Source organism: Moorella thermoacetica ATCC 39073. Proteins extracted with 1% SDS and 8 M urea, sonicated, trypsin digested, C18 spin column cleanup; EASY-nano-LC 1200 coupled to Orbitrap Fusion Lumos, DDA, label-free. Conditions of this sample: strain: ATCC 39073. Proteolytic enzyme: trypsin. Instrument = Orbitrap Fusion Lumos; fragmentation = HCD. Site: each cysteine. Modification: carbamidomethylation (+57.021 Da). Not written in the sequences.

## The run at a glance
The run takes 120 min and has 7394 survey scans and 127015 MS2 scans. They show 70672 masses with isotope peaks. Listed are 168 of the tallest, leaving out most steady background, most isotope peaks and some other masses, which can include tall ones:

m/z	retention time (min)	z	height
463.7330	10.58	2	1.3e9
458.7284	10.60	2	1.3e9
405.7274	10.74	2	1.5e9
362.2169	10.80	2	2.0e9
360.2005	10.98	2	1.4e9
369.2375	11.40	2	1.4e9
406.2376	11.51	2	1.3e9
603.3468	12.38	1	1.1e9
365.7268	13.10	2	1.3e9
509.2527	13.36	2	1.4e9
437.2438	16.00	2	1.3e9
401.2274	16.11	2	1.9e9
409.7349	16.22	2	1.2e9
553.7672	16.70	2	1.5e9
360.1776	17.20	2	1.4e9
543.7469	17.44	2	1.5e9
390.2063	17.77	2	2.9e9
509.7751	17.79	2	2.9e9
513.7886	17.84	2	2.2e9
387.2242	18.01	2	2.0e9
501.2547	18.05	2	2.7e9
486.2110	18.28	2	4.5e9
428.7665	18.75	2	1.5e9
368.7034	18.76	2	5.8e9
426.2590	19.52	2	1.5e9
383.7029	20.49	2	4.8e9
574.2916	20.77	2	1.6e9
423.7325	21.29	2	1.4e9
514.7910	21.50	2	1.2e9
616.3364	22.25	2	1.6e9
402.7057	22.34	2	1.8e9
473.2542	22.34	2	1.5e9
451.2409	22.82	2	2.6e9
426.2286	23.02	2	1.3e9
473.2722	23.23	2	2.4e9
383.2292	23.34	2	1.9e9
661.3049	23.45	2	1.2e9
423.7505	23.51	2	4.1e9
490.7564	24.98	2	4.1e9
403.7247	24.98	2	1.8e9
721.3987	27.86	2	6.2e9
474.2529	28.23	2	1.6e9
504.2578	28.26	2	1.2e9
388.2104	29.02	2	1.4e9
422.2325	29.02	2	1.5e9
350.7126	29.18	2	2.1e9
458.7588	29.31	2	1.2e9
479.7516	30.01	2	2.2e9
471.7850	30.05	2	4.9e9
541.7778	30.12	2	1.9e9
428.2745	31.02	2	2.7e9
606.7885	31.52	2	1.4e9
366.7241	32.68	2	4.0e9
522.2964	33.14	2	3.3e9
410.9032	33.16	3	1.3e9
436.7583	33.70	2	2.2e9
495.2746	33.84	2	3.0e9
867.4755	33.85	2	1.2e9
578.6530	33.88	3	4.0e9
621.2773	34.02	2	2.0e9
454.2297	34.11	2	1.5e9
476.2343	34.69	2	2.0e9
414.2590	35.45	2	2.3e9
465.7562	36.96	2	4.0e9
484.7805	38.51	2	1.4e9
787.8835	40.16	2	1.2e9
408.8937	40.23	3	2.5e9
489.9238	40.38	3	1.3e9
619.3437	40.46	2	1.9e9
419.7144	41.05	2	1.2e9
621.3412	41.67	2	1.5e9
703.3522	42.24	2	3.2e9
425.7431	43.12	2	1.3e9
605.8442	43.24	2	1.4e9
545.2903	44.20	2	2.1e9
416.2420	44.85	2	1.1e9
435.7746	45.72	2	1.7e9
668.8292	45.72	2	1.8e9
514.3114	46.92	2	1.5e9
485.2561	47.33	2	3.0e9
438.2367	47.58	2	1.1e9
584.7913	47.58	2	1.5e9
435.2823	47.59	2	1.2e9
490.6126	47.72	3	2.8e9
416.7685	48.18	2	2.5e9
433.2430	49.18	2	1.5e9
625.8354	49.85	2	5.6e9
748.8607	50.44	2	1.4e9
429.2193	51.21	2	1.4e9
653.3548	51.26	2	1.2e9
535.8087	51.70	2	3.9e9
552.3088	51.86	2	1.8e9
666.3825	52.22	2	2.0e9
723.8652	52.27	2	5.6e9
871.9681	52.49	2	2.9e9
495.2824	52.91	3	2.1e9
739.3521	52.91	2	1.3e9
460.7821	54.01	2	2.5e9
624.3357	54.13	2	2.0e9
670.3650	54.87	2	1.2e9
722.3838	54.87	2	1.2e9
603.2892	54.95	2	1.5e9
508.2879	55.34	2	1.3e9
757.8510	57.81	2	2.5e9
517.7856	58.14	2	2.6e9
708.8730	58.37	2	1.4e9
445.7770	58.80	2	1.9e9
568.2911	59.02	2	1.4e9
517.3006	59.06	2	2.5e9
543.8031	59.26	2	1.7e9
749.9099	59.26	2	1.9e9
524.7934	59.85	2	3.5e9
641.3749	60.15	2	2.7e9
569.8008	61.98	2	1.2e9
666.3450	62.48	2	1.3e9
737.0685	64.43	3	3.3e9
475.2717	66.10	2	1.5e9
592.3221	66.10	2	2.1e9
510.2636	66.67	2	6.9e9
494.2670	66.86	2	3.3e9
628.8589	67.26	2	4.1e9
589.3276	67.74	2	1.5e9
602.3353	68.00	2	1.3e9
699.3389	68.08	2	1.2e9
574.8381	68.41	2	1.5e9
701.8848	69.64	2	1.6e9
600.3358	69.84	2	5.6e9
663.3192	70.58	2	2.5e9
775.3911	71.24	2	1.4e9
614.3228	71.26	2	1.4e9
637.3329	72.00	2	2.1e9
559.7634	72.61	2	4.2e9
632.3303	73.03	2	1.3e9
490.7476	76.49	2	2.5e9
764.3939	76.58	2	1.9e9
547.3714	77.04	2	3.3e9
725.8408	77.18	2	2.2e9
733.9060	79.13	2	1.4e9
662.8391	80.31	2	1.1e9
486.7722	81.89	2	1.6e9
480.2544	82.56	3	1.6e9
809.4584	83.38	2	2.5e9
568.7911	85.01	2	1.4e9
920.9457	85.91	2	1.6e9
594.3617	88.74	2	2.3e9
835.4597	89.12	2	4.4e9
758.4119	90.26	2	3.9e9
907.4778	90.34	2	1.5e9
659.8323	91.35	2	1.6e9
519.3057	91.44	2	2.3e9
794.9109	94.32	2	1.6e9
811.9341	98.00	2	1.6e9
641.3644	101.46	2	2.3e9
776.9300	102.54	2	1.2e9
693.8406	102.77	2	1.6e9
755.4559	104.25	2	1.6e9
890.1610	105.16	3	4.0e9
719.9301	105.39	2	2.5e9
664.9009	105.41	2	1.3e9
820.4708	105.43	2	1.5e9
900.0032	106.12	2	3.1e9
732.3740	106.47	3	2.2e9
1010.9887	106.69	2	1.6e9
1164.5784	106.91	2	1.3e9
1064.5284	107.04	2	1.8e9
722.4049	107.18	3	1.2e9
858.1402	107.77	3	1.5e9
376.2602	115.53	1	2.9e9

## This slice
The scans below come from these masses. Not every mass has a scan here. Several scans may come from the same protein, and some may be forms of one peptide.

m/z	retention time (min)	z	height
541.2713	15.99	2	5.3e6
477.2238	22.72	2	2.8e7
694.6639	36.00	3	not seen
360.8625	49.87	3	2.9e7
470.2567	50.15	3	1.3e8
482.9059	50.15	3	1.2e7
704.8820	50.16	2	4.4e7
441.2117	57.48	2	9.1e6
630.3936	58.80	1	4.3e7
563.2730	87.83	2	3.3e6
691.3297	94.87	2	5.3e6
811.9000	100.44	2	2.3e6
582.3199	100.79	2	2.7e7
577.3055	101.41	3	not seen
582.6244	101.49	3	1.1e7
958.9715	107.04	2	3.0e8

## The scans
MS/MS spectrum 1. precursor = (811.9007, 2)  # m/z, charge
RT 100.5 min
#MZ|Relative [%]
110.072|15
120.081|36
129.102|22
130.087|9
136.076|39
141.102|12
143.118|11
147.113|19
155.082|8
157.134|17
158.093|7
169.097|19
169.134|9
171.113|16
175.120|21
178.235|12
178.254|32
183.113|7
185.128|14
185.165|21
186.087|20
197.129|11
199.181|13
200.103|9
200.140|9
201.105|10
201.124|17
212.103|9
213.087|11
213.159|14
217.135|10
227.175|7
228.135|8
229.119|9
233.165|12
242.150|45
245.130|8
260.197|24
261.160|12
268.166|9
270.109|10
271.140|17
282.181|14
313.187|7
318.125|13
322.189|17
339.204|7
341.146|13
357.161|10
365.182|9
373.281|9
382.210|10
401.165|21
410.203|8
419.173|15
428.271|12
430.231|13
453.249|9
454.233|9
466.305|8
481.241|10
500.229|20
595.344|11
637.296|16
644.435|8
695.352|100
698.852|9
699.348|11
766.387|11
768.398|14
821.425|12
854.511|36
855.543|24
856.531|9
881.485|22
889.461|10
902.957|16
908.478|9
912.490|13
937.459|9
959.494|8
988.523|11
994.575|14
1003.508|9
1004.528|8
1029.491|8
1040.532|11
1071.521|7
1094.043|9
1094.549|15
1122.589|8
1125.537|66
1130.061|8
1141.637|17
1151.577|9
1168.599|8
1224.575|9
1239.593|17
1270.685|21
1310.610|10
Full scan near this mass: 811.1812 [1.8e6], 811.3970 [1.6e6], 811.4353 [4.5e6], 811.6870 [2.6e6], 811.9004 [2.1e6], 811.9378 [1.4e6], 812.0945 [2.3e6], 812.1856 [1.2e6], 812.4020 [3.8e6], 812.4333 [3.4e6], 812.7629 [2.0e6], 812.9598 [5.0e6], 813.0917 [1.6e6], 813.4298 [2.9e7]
Likeliest peptide: IGAAANPFADPFEFR [0.99]
Protein: Methylenetetrahydrofolate reductase (Moth_1191, Q2RJ84)
Identified fragments: 120.081 imm. F, 143.118 a2+, 158.093 y1-NH3+, 171.113 b2+, 175.120 y1+, 200.103 internal GAA, 242.150 b3+, 271.140 internal GAAA, 313.187 b4+, 322.189 y2+, 481.241 b6-NH3+, 695.352 y5+, 1125.537 y9+, 1310.610 y11+

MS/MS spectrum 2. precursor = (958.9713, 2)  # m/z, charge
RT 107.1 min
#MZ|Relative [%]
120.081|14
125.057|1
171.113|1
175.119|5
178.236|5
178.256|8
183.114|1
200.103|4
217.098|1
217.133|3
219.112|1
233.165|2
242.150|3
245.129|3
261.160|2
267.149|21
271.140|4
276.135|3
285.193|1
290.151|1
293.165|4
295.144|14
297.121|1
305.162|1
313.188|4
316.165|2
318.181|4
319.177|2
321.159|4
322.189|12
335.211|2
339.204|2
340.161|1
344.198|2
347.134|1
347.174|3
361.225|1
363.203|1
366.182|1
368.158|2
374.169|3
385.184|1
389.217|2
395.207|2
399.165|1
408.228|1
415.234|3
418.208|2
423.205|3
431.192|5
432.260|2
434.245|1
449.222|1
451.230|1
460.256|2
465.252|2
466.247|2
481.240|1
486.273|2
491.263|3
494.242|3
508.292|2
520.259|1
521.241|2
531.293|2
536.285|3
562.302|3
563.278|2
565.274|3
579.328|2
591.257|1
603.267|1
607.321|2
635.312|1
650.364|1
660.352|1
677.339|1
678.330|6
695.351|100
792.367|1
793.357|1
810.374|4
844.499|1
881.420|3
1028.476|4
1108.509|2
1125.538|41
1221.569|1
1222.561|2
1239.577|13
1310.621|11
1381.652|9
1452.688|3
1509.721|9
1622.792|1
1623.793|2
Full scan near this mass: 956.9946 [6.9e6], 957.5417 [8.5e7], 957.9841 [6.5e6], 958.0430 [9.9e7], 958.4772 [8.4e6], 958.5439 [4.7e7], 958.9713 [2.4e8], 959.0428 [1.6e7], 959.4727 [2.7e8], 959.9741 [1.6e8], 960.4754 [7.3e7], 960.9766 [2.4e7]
Compared with scan 1, this peptide measures about 294.14 Da heavier. The peaks in common include scan 1's y1+, y2+, y5+, y9+ and y11+. Shifted by that mass: scan 1's b2+ to 465.252 (b4+ here), b3+ to 536.285 (b5+ here), b4+ to 607.321 (b6+ here).
Likeliest peptide: FFIGAAANPFADPFEFR [0.99]
Protein: Methylenetetrahydrofolate reductase (Moth_1191, Q2RJ84)
Identified fragments: 120.081 imm. F, 171.113 internal IG, 175.119 y1+, 200.103 internal GAA, 217.133 internal PF-CO, 219.112 internal FA, 233.165 internal FI-CO, 242.150 internal IGA, 245.129 internal PF, 261.160 internal FI, 267.149 a2+, 271.140 internal GAAA, 295.144 b2+, 305.162 y2-NH3+, 313.188 internal IGAA, 316.165 internal PFA, 318.181 internal FIG, 322.189 y2+, 374.169 internal PFE, 389.217 internal FIGA, 408.228 b3+, 431.192 internal PFAD, 451.230 y3+, 465.252 b4+, 508.292 a5+, 521.241 internal PFEF, 536.285 b5+, 563.278 y9++, 579.328 a6+, 607.321 b6+, 660.352 b7-H2O+, 677.339 y5-H2O+, 678.330 y5-NH3+, 695.351 y5+, 792.367 y6-H2O+, 793.357 y6-NH3+, 810.374 y6+, 881.420 y7+, 1028.476 y8+, 1108.509 y9-NH3+, 1125.538 y9+, 1221.569 y10-H2O+, 1222.561 y10-NH3+, 1239.577 y10+, 1310.621 y11+, 1381.652 y12+, 1452.688 y13+, 1509.721 y14+, 1622.792 y15+, 1623.793 y15+ 13C

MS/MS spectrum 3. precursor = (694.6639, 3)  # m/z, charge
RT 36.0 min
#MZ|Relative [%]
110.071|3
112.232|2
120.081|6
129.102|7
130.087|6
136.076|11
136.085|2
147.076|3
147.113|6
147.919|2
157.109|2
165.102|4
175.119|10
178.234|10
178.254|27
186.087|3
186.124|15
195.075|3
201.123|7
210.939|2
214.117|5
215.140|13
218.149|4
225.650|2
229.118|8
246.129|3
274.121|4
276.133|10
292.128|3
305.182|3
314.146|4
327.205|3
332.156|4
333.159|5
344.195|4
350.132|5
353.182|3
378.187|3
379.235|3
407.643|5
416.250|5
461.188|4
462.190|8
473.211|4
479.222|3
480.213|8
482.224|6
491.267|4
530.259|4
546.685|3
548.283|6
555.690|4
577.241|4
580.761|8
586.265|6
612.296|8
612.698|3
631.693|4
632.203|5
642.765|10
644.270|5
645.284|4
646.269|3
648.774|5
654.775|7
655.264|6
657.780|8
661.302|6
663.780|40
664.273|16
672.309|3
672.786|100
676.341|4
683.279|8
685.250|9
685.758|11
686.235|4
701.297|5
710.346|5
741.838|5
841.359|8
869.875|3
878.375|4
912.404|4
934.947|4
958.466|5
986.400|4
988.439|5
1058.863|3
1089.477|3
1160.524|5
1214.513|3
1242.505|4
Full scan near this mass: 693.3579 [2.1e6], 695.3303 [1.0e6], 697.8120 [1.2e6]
Likeliest peptide: NVLCLSGDHQSFGNHPTAK [0.80]
Protein: Methylenetetrahydrofolate reductase (Moth_1191, Q2RJ84), if the peptide is right
Identified fragments: 110.071 imm. H, 120.081 imm. F, 129.102 y1-H2O+, 130.087 y1-NH3+, 147.113 y1+, 186.124 a2+, 201.123 y2-NH3+, 214.117 b2+, 218.149 y2+, 327.205 b3+, 416.250 y4+, 612.296 y11++, 661.302 y12-NH3++, 741.838 y14++, 869.875 y16-NH3++, 934.947 y17++, 958.466 y9+

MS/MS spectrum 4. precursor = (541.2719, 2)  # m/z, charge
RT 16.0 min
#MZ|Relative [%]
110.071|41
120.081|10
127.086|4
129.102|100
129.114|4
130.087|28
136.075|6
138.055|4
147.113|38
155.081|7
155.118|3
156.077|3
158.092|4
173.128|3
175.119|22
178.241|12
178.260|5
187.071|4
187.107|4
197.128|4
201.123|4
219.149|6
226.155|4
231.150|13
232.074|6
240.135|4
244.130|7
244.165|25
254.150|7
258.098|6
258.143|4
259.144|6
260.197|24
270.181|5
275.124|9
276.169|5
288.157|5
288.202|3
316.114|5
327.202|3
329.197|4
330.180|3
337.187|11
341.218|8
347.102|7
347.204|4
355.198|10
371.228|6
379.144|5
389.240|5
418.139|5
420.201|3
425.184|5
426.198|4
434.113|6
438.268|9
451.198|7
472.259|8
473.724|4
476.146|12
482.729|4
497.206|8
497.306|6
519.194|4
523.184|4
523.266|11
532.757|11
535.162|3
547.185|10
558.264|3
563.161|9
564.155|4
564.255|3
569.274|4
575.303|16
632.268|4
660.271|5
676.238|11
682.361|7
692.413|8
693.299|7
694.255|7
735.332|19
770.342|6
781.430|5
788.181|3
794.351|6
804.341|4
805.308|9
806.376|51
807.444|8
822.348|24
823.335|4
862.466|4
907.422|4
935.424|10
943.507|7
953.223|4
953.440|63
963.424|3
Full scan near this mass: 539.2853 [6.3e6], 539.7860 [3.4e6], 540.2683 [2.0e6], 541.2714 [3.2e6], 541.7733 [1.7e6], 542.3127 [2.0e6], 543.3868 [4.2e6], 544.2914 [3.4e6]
Likeliest peptide: KFACGEEIK [0.99]
Protein: Methylenetetrahydrofolate reductase (Moth_1191, Q2RJ84)
Identified fragments: 120.081 imm. F, 129.102 y1-H2O+, 130.087 y1-NH3+, 147.113 y1+, 259.144 b2-NH3+, 260.197 y2+, 276.169 b2+, 288.157 y5++, 316.114 internal GEE, 329.197 b3-H2O+, 330.180 b3-NH3+, 347.102 internal CGE, 347.204 b3+, 371.228 y3-H2O+, 379.144 internal FAC, 389.240 y3+, 418.139 internal ACGE, 476.146 internal CGEE, 532.757 prec-NH3++, 564.255 b5+, 575.303 y5+, 693.299 b6+, 735.332 y6+, 794.351 a7+, 804.341 b7-H2O+, 805.308 b7-NH3+, 806.376 y7+, 822.348 b7+, 935.424 b8+, 953.440 y8+

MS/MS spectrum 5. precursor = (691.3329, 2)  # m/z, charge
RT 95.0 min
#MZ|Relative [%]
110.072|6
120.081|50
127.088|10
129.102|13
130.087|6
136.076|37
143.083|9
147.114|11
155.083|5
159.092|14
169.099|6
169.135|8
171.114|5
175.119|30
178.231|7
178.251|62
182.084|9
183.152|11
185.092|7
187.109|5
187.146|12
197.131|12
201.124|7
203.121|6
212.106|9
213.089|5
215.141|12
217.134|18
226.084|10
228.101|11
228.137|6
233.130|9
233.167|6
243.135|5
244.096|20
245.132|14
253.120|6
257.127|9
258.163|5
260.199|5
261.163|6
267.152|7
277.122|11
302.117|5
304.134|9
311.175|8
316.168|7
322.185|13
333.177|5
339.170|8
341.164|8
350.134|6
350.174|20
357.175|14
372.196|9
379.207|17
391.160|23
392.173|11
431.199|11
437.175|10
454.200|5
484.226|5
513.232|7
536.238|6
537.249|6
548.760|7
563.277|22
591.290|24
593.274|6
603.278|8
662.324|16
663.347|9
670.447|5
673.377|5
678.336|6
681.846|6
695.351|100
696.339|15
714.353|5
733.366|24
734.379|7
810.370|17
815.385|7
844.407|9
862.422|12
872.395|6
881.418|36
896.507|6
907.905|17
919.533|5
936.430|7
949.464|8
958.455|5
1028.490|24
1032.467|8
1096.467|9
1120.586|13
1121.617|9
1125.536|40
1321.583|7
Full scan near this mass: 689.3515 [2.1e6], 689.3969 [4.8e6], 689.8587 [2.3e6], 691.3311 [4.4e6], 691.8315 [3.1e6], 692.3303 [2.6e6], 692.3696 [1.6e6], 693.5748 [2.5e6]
Against scan 1, the neutral mass is about 241.14 Da lighter. Shared peaks include that scan's y1+, y2+, y5+ and y9+.
Likeliest peptide: AANPFADPFEFR [0.99]
Protein: Methylenetetrahydrofolate reductase (Moth_1191, Q2RJ84)
Identified fragments: 120.081 imm. F, 143.083 b2+, 175.119 y1+, 257.127 b3+, 316.168 internal PFA, 322.185 y2+, 484.226 b5-NH3+, 563.277 y9++, 678.336 y5-NH3+, 695.351 y5+, 810.370 y6+, 881.418 y7+, 1028.490 y8+, 1125.536 y9+

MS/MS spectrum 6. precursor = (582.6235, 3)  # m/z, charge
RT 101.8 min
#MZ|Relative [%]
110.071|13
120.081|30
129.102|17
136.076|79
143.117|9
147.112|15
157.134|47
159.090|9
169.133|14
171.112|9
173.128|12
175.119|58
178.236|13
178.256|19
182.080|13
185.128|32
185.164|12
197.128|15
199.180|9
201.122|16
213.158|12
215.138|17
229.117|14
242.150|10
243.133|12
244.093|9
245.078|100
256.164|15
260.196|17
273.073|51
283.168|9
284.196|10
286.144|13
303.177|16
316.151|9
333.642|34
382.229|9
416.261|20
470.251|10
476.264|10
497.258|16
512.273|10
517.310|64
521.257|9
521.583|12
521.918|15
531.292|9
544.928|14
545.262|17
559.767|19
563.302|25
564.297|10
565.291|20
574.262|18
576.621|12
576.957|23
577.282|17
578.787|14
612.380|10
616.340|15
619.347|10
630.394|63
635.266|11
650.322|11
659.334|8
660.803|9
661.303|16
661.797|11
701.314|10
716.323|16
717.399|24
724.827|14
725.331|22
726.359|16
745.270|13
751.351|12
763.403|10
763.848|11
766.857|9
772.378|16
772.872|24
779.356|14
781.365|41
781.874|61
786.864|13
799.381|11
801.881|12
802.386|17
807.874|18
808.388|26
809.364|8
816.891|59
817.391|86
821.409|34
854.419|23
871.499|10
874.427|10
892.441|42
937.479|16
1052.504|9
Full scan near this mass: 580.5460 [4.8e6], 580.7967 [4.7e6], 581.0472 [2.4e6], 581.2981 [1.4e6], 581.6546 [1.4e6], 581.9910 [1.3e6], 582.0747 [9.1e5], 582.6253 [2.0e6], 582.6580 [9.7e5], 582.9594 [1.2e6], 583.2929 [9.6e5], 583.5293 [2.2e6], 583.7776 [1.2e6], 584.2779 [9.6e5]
Likeliest peptide: IALQSDLLGAYSLGMR, carrying a calcium ion in place of two protons (+37.947 Da) at an undetermined site [0.45]; alternatively IAIQSDLLGAYSLGMR and a calcium ion in place of two protons (+37.947 Da), position not fixed by the fragments [0.45]
Protein: Methylenetetrahydrofolate reductase (Moth_1191, Q2RJ84)
Identified fragments for the leading candidate: 136.076 imm. Y, 157.134 a2+, 175.119 y1+, 185.128 b2+, 242.150 internal LGA, 284.196 internal LLG, 476.264 y4+, 544.928 y15+++, 545.262 y15+++ 13C, 563.302 y5+, 576.621 prec-H2O+++, 576.957 prec-NH3+++, 660.803 y12++, 716.323 y13-NH3++, 724.827 y13++, 725.331 y13++ 13C, 726.359 y6+, 772.378 y14-H2O++, 772.872 y14-NH3++, 779.356 b7+, 781.365 y14++, 807.874 y15-H2O++, 808.388 y15-NH3++, 816.891 y15++, 817.391 y15++ 13C, 854.419 y8+, 874.427 b8-H2O+, 892.441 b8+

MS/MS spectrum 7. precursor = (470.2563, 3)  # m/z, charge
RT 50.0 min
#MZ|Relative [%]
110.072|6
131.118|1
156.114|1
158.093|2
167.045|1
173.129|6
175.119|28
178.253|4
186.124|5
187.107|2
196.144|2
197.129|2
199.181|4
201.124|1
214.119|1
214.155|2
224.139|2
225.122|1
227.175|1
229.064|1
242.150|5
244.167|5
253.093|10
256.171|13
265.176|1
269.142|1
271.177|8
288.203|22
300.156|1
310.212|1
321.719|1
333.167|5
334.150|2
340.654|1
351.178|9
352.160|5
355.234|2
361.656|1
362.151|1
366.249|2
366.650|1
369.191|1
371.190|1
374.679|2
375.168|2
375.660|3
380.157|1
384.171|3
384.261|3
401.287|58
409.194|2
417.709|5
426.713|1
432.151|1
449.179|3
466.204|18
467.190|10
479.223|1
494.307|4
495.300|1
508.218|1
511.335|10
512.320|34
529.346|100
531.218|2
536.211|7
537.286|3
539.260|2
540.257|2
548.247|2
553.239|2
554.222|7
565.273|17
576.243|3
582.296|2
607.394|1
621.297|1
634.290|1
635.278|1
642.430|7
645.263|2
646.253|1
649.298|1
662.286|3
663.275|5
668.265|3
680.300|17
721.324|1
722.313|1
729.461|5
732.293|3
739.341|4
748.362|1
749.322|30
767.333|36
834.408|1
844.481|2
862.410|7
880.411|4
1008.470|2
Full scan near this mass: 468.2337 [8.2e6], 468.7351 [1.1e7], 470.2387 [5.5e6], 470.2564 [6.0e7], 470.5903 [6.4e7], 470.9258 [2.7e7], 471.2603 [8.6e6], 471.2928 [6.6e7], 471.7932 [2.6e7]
Likeliest peptide: NVHDVDSLQLIR [0.99]
Protein: Methylenetetrahydrofolate reductase (Moth_1191, Q2RJ84)
Identified fragments: 110.072 imm. H, 158.093 y1-NH3+, 173.129 internal SL-CO, 175.119 y1+, 186.124 a2+, 199.181 internal LI-CO, 201.124 internal SL, 214.119 b2+, 214.155 internal LQ-CO, 227.175 internal LI, 242.150 internal LQ, 253.093 internal HD, 265.176 y4++, 271.177 y2-NH3+, 288.203 y2+, 321.719 y5++, 333.167 b3-H2O+, 334.150 b3-NH3+, 340.654 b6++, 351.178 b3+, 352.160 internal VHD, 355.234 internal LQL, 375.168 b7-H2O++, 375.660 b7-NH3++, 384.171 b7++, 384.261 y3-NH3+, 401.287 y3+, 449.179 b4-NH3+, 466.204 b4+, 467.190 internal HDVD, 511.335 y4-H2O+, 512.320 y4-NH3+, 529.346 y4+, 548.247 b5-NH3+, 565.273 b5+, 642.430 y5+, 662.286 b6-H2O+, 663.275 b6-NH3+, 680.300 b6+, 729.461 y6+, 739.341 a7+, 749.322 b7-H2O+, 767.333 b7+, 844.481 y7+, 862.410 b8-H2O+, 880.411 b8+, 1008.470 b9+

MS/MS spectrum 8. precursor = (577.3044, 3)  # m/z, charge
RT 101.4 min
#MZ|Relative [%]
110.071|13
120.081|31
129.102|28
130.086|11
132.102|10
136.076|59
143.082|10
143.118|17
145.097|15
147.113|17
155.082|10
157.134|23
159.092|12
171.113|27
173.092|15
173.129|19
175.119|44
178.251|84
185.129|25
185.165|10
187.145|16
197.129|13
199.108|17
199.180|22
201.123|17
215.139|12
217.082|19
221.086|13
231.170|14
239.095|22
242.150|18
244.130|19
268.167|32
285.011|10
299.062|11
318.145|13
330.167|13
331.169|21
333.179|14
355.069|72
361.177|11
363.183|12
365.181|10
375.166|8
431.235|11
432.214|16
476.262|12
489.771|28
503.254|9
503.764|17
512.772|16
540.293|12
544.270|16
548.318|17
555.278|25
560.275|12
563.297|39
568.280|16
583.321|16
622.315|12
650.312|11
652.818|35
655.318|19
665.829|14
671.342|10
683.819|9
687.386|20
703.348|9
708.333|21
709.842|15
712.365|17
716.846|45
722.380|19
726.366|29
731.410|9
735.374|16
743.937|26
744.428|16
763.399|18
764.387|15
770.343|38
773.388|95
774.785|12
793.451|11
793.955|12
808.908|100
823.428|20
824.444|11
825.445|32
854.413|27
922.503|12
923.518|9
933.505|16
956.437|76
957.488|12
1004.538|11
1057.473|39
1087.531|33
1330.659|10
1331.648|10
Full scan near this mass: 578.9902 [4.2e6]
Likeliest peptide: IALQSDLLGAYSLGMR, carrying a sodium ion in place of a proton (+21.982 Da) at an undetermined site [0.45]; alternatively IAIQSDLLGAYSLGMR + a sodium ion in place of a proton (+21.982 Da) (site open) [0.45]
Protein: Methylenetetrahydrofolate reductase (Moth_1191, Q2RJ84)
Identified fragments for the leading candidate: 136.076 imm. Y, 157.134 a2+, 175.119 y1+, 185.129 b2+, 242.150 internal LGA, 363.183 y3+, 476.262 y4+, 563.297 y5+, 622.315 a6+, 650.312 b6+, 652.818 y12++, 708.333 y13-NH3++, 716.846 y13++, 726.366 y6+, 763.399 b7+, 764.387 y14-H2O++, 773.388 y14++, 808.908 y15++, 854.413 y8+, 933.505 b9+, 1004.538 b10+

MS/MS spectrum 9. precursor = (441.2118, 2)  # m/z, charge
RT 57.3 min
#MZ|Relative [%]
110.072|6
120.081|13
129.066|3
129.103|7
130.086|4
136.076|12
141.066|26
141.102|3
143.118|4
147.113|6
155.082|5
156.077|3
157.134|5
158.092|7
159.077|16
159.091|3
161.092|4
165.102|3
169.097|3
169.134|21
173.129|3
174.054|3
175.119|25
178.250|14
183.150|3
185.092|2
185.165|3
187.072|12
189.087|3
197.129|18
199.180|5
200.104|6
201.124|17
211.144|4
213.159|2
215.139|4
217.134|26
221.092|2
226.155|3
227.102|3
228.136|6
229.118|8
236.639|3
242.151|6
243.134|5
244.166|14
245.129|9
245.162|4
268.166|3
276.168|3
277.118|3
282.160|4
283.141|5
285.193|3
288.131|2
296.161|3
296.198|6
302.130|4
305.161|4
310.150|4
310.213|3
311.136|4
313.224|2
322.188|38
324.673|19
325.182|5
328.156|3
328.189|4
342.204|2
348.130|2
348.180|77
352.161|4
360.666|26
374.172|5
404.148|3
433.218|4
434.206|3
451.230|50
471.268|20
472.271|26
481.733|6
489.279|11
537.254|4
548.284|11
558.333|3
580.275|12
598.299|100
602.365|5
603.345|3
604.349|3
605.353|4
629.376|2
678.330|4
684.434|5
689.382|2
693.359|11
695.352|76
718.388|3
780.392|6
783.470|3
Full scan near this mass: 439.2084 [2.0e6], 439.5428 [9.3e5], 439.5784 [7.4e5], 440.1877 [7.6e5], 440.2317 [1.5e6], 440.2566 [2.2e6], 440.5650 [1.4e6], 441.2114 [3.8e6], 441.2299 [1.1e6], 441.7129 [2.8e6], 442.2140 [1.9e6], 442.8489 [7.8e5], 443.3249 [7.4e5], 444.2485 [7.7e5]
Against scan 5, the neutral mass is about 500.24 Da lighter. Shared peaks include that scan's y1+, y2+ and y5+.
Likeliest peptide: ADPFEFR [0.98]
Protein: Methylenetetrahydrofolate reductase (Moth_1191, Q2RJ84)
Identified fragments: 120.081 imm. F, 158.092 y1-NH3+, 159.077 a2+, 175.119 y1+, 187.072 b2+, 217.134 internal PF-CO, 245.129 internal PF, 277.118 internal FE, 305.161 y2-NH3+, 322.188 y2+, 348.180 y5++, 374.172 internal PFE, 433.218 y3-H2O+, 434.206 y3-NH3+, 451.230 y3+, 598.299 y4+, 678.330 y5-NH3+, 695.352 y5+

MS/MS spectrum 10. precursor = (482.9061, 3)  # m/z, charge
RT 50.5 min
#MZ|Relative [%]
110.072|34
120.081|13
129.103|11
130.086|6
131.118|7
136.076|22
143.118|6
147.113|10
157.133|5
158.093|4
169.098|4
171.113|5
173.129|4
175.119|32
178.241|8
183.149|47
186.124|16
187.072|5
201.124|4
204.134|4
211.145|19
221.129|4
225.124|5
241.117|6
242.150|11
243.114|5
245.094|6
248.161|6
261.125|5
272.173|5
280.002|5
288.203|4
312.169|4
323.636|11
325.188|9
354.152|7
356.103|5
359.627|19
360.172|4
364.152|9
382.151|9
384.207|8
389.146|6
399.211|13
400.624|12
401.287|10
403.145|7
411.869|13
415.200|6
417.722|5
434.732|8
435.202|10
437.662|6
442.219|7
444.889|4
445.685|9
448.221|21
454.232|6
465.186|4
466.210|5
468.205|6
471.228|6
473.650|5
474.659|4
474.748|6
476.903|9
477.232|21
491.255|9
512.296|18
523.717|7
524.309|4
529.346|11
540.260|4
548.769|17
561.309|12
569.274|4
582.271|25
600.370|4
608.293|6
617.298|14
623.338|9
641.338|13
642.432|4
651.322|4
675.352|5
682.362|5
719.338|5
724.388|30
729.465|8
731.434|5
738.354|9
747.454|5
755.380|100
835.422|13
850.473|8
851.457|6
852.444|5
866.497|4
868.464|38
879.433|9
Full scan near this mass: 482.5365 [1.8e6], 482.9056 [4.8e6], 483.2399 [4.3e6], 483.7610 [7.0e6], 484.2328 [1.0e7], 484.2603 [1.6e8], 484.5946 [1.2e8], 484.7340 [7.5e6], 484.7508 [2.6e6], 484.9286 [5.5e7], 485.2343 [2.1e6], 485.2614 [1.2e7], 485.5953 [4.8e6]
Relative to scan 7, this peptide measures about 37.95 Da heavier. Shared peaks include scan 7's b4+, y1+, y2+, y3+, y4+, y5+ and y6+. Shifted by that mass, divided by the ion's charge: scan 7's b6++ to 359.627, b7++ to 403.145.
Likeliest peptide: NVHDVDSLQLIR and a calcium ion in place of two protons (+37.947 Da), position not fixed by the fragments [0.90]
Protein: Methylenetetrahydrofolate reductase (Moth_1191, Q2RJ84)
Identified fragments: 110.072 imm. H, 158.093 y1-NH3+, 175.119 y1+, 186.124 a2+, 288.203 y2+, 359.627 b6++, 401.287 y3+, 403.145 b7++, 411.869 y10+++, 444.889 y11+++, 466.210 b4+, 476.903 prec-H2O+++, 477.232 prec-NH3+++, 491.255 y8++, 523.717 b9++, 529.346 y4+, 540.260 y9-NH3++, 548.769 y9++, 608.293 y10-H2O++, 617.298 y10++, 642.432 y5+, 729.465 y6+

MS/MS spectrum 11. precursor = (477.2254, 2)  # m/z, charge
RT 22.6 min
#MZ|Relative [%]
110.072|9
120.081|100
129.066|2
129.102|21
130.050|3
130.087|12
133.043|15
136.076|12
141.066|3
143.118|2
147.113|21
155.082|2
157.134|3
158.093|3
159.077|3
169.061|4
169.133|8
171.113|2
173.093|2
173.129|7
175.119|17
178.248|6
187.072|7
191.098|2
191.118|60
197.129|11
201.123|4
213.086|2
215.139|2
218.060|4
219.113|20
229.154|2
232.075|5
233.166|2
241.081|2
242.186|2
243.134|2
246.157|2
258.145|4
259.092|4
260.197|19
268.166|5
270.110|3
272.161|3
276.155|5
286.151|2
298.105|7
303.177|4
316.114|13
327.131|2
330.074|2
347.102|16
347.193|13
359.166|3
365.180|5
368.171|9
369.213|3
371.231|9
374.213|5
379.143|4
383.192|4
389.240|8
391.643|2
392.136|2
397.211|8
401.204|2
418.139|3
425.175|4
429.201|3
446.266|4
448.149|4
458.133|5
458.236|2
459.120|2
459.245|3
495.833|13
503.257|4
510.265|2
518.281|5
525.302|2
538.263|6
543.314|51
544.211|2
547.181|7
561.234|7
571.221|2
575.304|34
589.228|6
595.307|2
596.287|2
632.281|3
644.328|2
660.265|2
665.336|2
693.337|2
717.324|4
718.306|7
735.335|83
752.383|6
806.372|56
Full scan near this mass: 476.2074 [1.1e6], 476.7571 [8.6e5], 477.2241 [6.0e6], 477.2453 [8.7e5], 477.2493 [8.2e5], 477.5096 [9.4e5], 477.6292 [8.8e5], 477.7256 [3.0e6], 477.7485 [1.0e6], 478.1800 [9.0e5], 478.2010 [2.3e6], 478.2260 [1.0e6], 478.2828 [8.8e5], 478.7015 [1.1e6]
Relative to scan 4, this peptide measures about 128.09 Da lighter. Shared peaks include that scan's y1+, y2+, y3+, y5+, y6+ and y7+. Shifted by that mass: scan 4's b3+ to 219.113 (b2+ here).
Likeliest peptide: FACGEEIK [0.99]
Protein: Methylenetetrahydrofolate reductase (Moth_1191, Q2RJ84)
Identified fragments: 120.081 imm. F, 129.102 y1-H2O+, 130.087 y1-NH3+, 133.043 imm. C(cam), 147.113 y1+, 159.077 internal GE-CO, 169.061 internal GE-H2O, 187.072 internal GE, 191.118 a2+, 215.139 internal EI-CO, 218.060 internal CG, 219.113 b2+, 232.075 internal AC, 241.081 internal EE-H2O, 242.186 y2-H2O+, 243.134 internal EI, 259.092 internal EE, 260.197 y2+, 298.105 internal GEE-H2O, 316.114 internal GEE, 347.102 internal CGE, 359.166 y6-H2O++, 368.171 y6++, 371.231 y3-H2O+, 379.143 b3+, 389.240 y3+, 418.139 internal ACGE, 429.201 internal GEEI, 518.281 y4+, 575.304 y5+, 717.324 y6-H2O+, 718.306 y6-NH3+, 735.335 y6+, 806.372 y7+

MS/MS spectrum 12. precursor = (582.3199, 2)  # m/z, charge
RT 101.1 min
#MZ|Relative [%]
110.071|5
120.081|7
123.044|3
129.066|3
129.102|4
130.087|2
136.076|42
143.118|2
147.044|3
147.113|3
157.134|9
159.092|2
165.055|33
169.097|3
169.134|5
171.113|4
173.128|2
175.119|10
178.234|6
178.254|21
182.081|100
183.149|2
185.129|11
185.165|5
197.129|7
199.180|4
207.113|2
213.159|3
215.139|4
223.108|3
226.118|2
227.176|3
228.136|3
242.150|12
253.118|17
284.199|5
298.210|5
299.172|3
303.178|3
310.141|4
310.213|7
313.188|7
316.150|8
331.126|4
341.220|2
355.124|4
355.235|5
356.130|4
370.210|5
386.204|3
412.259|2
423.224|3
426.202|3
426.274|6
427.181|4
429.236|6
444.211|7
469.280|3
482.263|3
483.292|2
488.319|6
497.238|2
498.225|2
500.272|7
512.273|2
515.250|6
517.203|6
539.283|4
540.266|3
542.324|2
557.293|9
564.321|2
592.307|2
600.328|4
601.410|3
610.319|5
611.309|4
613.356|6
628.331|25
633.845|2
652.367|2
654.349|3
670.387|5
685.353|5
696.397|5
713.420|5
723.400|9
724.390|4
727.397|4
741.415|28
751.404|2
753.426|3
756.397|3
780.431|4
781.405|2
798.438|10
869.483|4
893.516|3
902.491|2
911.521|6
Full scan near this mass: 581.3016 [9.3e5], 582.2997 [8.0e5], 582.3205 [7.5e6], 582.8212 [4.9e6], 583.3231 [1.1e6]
Likeliest peptide: IALQSDLLGAY [0.50]; alternatively IAIQSDLLGAY [0.50]
Protein: Methylenetetrahydrofolate reductase (Moth_1191, Q2RJ84)
Identified fragments for the leading candidate: 129.066 internal GA, 136.076 imm. Y, 143.118 internal LG-CO, 157.134 a2+, 171.113 internal LG, 182.081 y1+, 185.129 b2+, 199.180 internal LL-CO, 227.176 internal LL, 242.150 internal LQ, 253.118 y2+, 284.199 internal LLG, 298.210 b3+, 310.141 y3+, 313.188 internal ALQ, 316.150 internal SDL, 331.126 internal QSD, 355.235 internal LLGA, 423.224 y4+, 426.274 b4+, 429.236 internal SDLL, 444.211 internal LQSD, 610.319 b6-H2O+, 611.309 b6-NH3+, 628.331 b6+, 713.420 a7+, 723.400 b7-H2O+, 724.390 b7-NH3+, 741.415 b7+, 893.516 b9-H2O+, 911.521 b9+

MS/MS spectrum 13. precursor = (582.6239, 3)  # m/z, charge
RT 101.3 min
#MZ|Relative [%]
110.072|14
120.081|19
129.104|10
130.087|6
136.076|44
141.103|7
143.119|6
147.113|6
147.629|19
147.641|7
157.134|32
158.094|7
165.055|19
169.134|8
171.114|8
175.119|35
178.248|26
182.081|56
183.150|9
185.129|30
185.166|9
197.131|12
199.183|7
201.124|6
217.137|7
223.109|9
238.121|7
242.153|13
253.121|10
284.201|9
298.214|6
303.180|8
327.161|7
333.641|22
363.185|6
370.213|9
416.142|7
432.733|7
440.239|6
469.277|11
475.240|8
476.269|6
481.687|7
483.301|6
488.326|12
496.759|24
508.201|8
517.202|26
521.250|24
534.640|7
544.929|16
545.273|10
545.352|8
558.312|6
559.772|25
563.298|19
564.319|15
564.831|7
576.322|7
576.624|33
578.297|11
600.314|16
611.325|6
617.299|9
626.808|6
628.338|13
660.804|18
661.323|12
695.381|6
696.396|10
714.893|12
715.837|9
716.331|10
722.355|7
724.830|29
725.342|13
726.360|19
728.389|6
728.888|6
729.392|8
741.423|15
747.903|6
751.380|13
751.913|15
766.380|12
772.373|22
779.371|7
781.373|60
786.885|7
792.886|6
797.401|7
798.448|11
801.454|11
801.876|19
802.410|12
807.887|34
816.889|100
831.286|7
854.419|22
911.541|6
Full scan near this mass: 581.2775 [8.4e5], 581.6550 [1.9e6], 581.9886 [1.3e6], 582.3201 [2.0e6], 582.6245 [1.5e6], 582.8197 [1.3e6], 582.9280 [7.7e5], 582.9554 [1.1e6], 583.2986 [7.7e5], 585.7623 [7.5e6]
Likeliest peptide: no reliable match

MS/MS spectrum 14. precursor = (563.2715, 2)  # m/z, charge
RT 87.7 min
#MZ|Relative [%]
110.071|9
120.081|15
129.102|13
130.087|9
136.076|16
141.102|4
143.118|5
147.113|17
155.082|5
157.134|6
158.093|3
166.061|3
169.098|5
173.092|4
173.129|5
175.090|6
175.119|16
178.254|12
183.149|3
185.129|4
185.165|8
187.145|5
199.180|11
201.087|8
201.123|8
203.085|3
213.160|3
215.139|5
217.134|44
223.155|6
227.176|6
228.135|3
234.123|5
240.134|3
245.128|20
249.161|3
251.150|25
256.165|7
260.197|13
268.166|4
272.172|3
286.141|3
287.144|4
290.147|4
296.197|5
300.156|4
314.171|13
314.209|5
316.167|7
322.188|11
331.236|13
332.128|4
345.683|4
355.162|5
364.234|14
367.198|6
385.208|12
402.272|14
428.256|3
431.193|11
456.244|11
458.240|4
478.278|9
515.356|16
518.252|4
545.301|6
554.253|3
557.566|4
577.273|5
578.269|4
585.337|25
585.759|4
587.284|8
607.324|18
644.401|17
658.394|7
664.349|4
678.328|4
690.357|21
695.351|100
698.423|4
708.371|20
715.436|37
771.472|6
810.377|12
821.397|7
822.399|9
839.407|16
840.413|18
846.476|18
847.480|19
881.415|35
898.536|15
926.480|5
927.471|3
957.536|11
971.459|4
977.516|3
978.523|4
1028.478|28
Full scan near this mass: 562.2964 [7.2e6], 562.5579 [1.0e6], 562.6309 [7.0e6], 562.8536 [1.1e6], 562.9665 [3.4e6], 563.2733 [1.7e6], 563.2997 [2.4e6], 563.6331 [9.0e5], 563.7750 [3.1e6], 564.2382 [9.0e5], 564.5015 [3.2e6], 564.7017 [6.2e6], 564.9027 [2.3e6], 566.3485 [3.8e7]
Compared with scan 9, the neutral mass is about 244.12 Da heavier. Shared peaks include that scan's y1+, y2+ and y5+. Shifted by that mass: scan 9's b2+ to 431.193 (b4+ here).
Likeliest peptide: PFADPFEFR [0.99]
Protein: Methylenetetrahydrofolate reductase (Moth_1191, Q2RJ84)
Identified fragments: 120.081 imm. F, 158.093 y1-NH3+, 175.119 y1+, 217.134 a2+, 245.128 b2+, 316.167 b3+, 322.188 y2+, 431.193 b4+, 678.328 y5-NH3+, 695.351 y5+, 810.377 y6+, 881.415 y7+, 1028.478 y8+

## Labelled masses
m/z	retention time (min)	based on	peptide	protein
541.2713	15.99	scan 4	KFACGEEIK	Methylenetetrahydrofolate reductase (Q2RJ84)
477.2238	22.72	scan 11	FACGEEIK	Methylenetetrahydrofolate reductase (Q2RJ84)
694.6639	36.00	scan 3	NVLCLSGDHQSFGNHPTAK (uncertain)	Methylenetetrahydrofolate reductase (Q2RJ84), if the peptide is right
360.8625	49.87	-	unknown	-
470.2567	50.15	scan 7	NVHDVDSLQLIR	Methylenetetrahydrofolate reductase (Q2RJ84)
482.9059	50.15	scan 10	NVHDVDSLQLIR plus a calcium ion in place of two protons (+37.947 Da), site not determined	Methylenetetrahydrofolate reductase (Q2RJ84)
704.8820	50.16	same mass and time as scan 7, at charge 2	NVHDVDSLQLIR	Methylenetetrahydrofolate reductase (Q2RJ84)
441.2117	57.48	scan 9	ADPFEFR	Methylenetetrahydrofolate reductase (Q2RJ84)
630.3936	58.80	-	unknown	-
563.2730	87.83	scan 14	PFADPFEFR	Methylenetetrahydrofolate reductase (Q2RJ84)
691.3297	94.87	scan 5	AANPFADPFEFR	Methylenetetrahydrofolate reductase (Q2RJ84)
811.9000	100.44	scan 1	IGAAANPFADPFEFR	Methylenetetrahydrofolate reductase (Q2RJ84)
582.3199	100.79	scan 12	IALQSDLLGAY (I or L uncertain)	Methylenetetrahydrofolate reductase (Q2RJ84)
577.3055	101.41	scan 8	IALQSDLLGAYSLGMR plus a sodium ion in place of a proton (+21.982 Da), site not determined (I or L uncertain)	Methylenetetrahydrofolate reductase (Q2RJ84)
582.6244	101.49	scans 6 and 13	IALQSDLLGAYSLGMR and a calcium ion in place of two protons (+37.947 Da), position not fixed by the fragments (I or L uncertain)	Methylenetetrahydrofolate reductase (Q2RJ84)
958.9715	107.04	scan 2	FFIGAAANPFADPFEFR	Methylenetetrahydrofolate reductase (Q2RJ84)

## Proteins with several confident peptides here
- Scans 1, 2, 4, 5, 6, 7, 8, 9, 10, 11, 12 and 14: 10 peptides of Methylenetetrahydrofolate reductase (Moth_1191, Q2RJ84). These scans cover residues 86-101, 121-132, 142-150 and 156-172 of its 306 residues. Scan 3 may belong here too.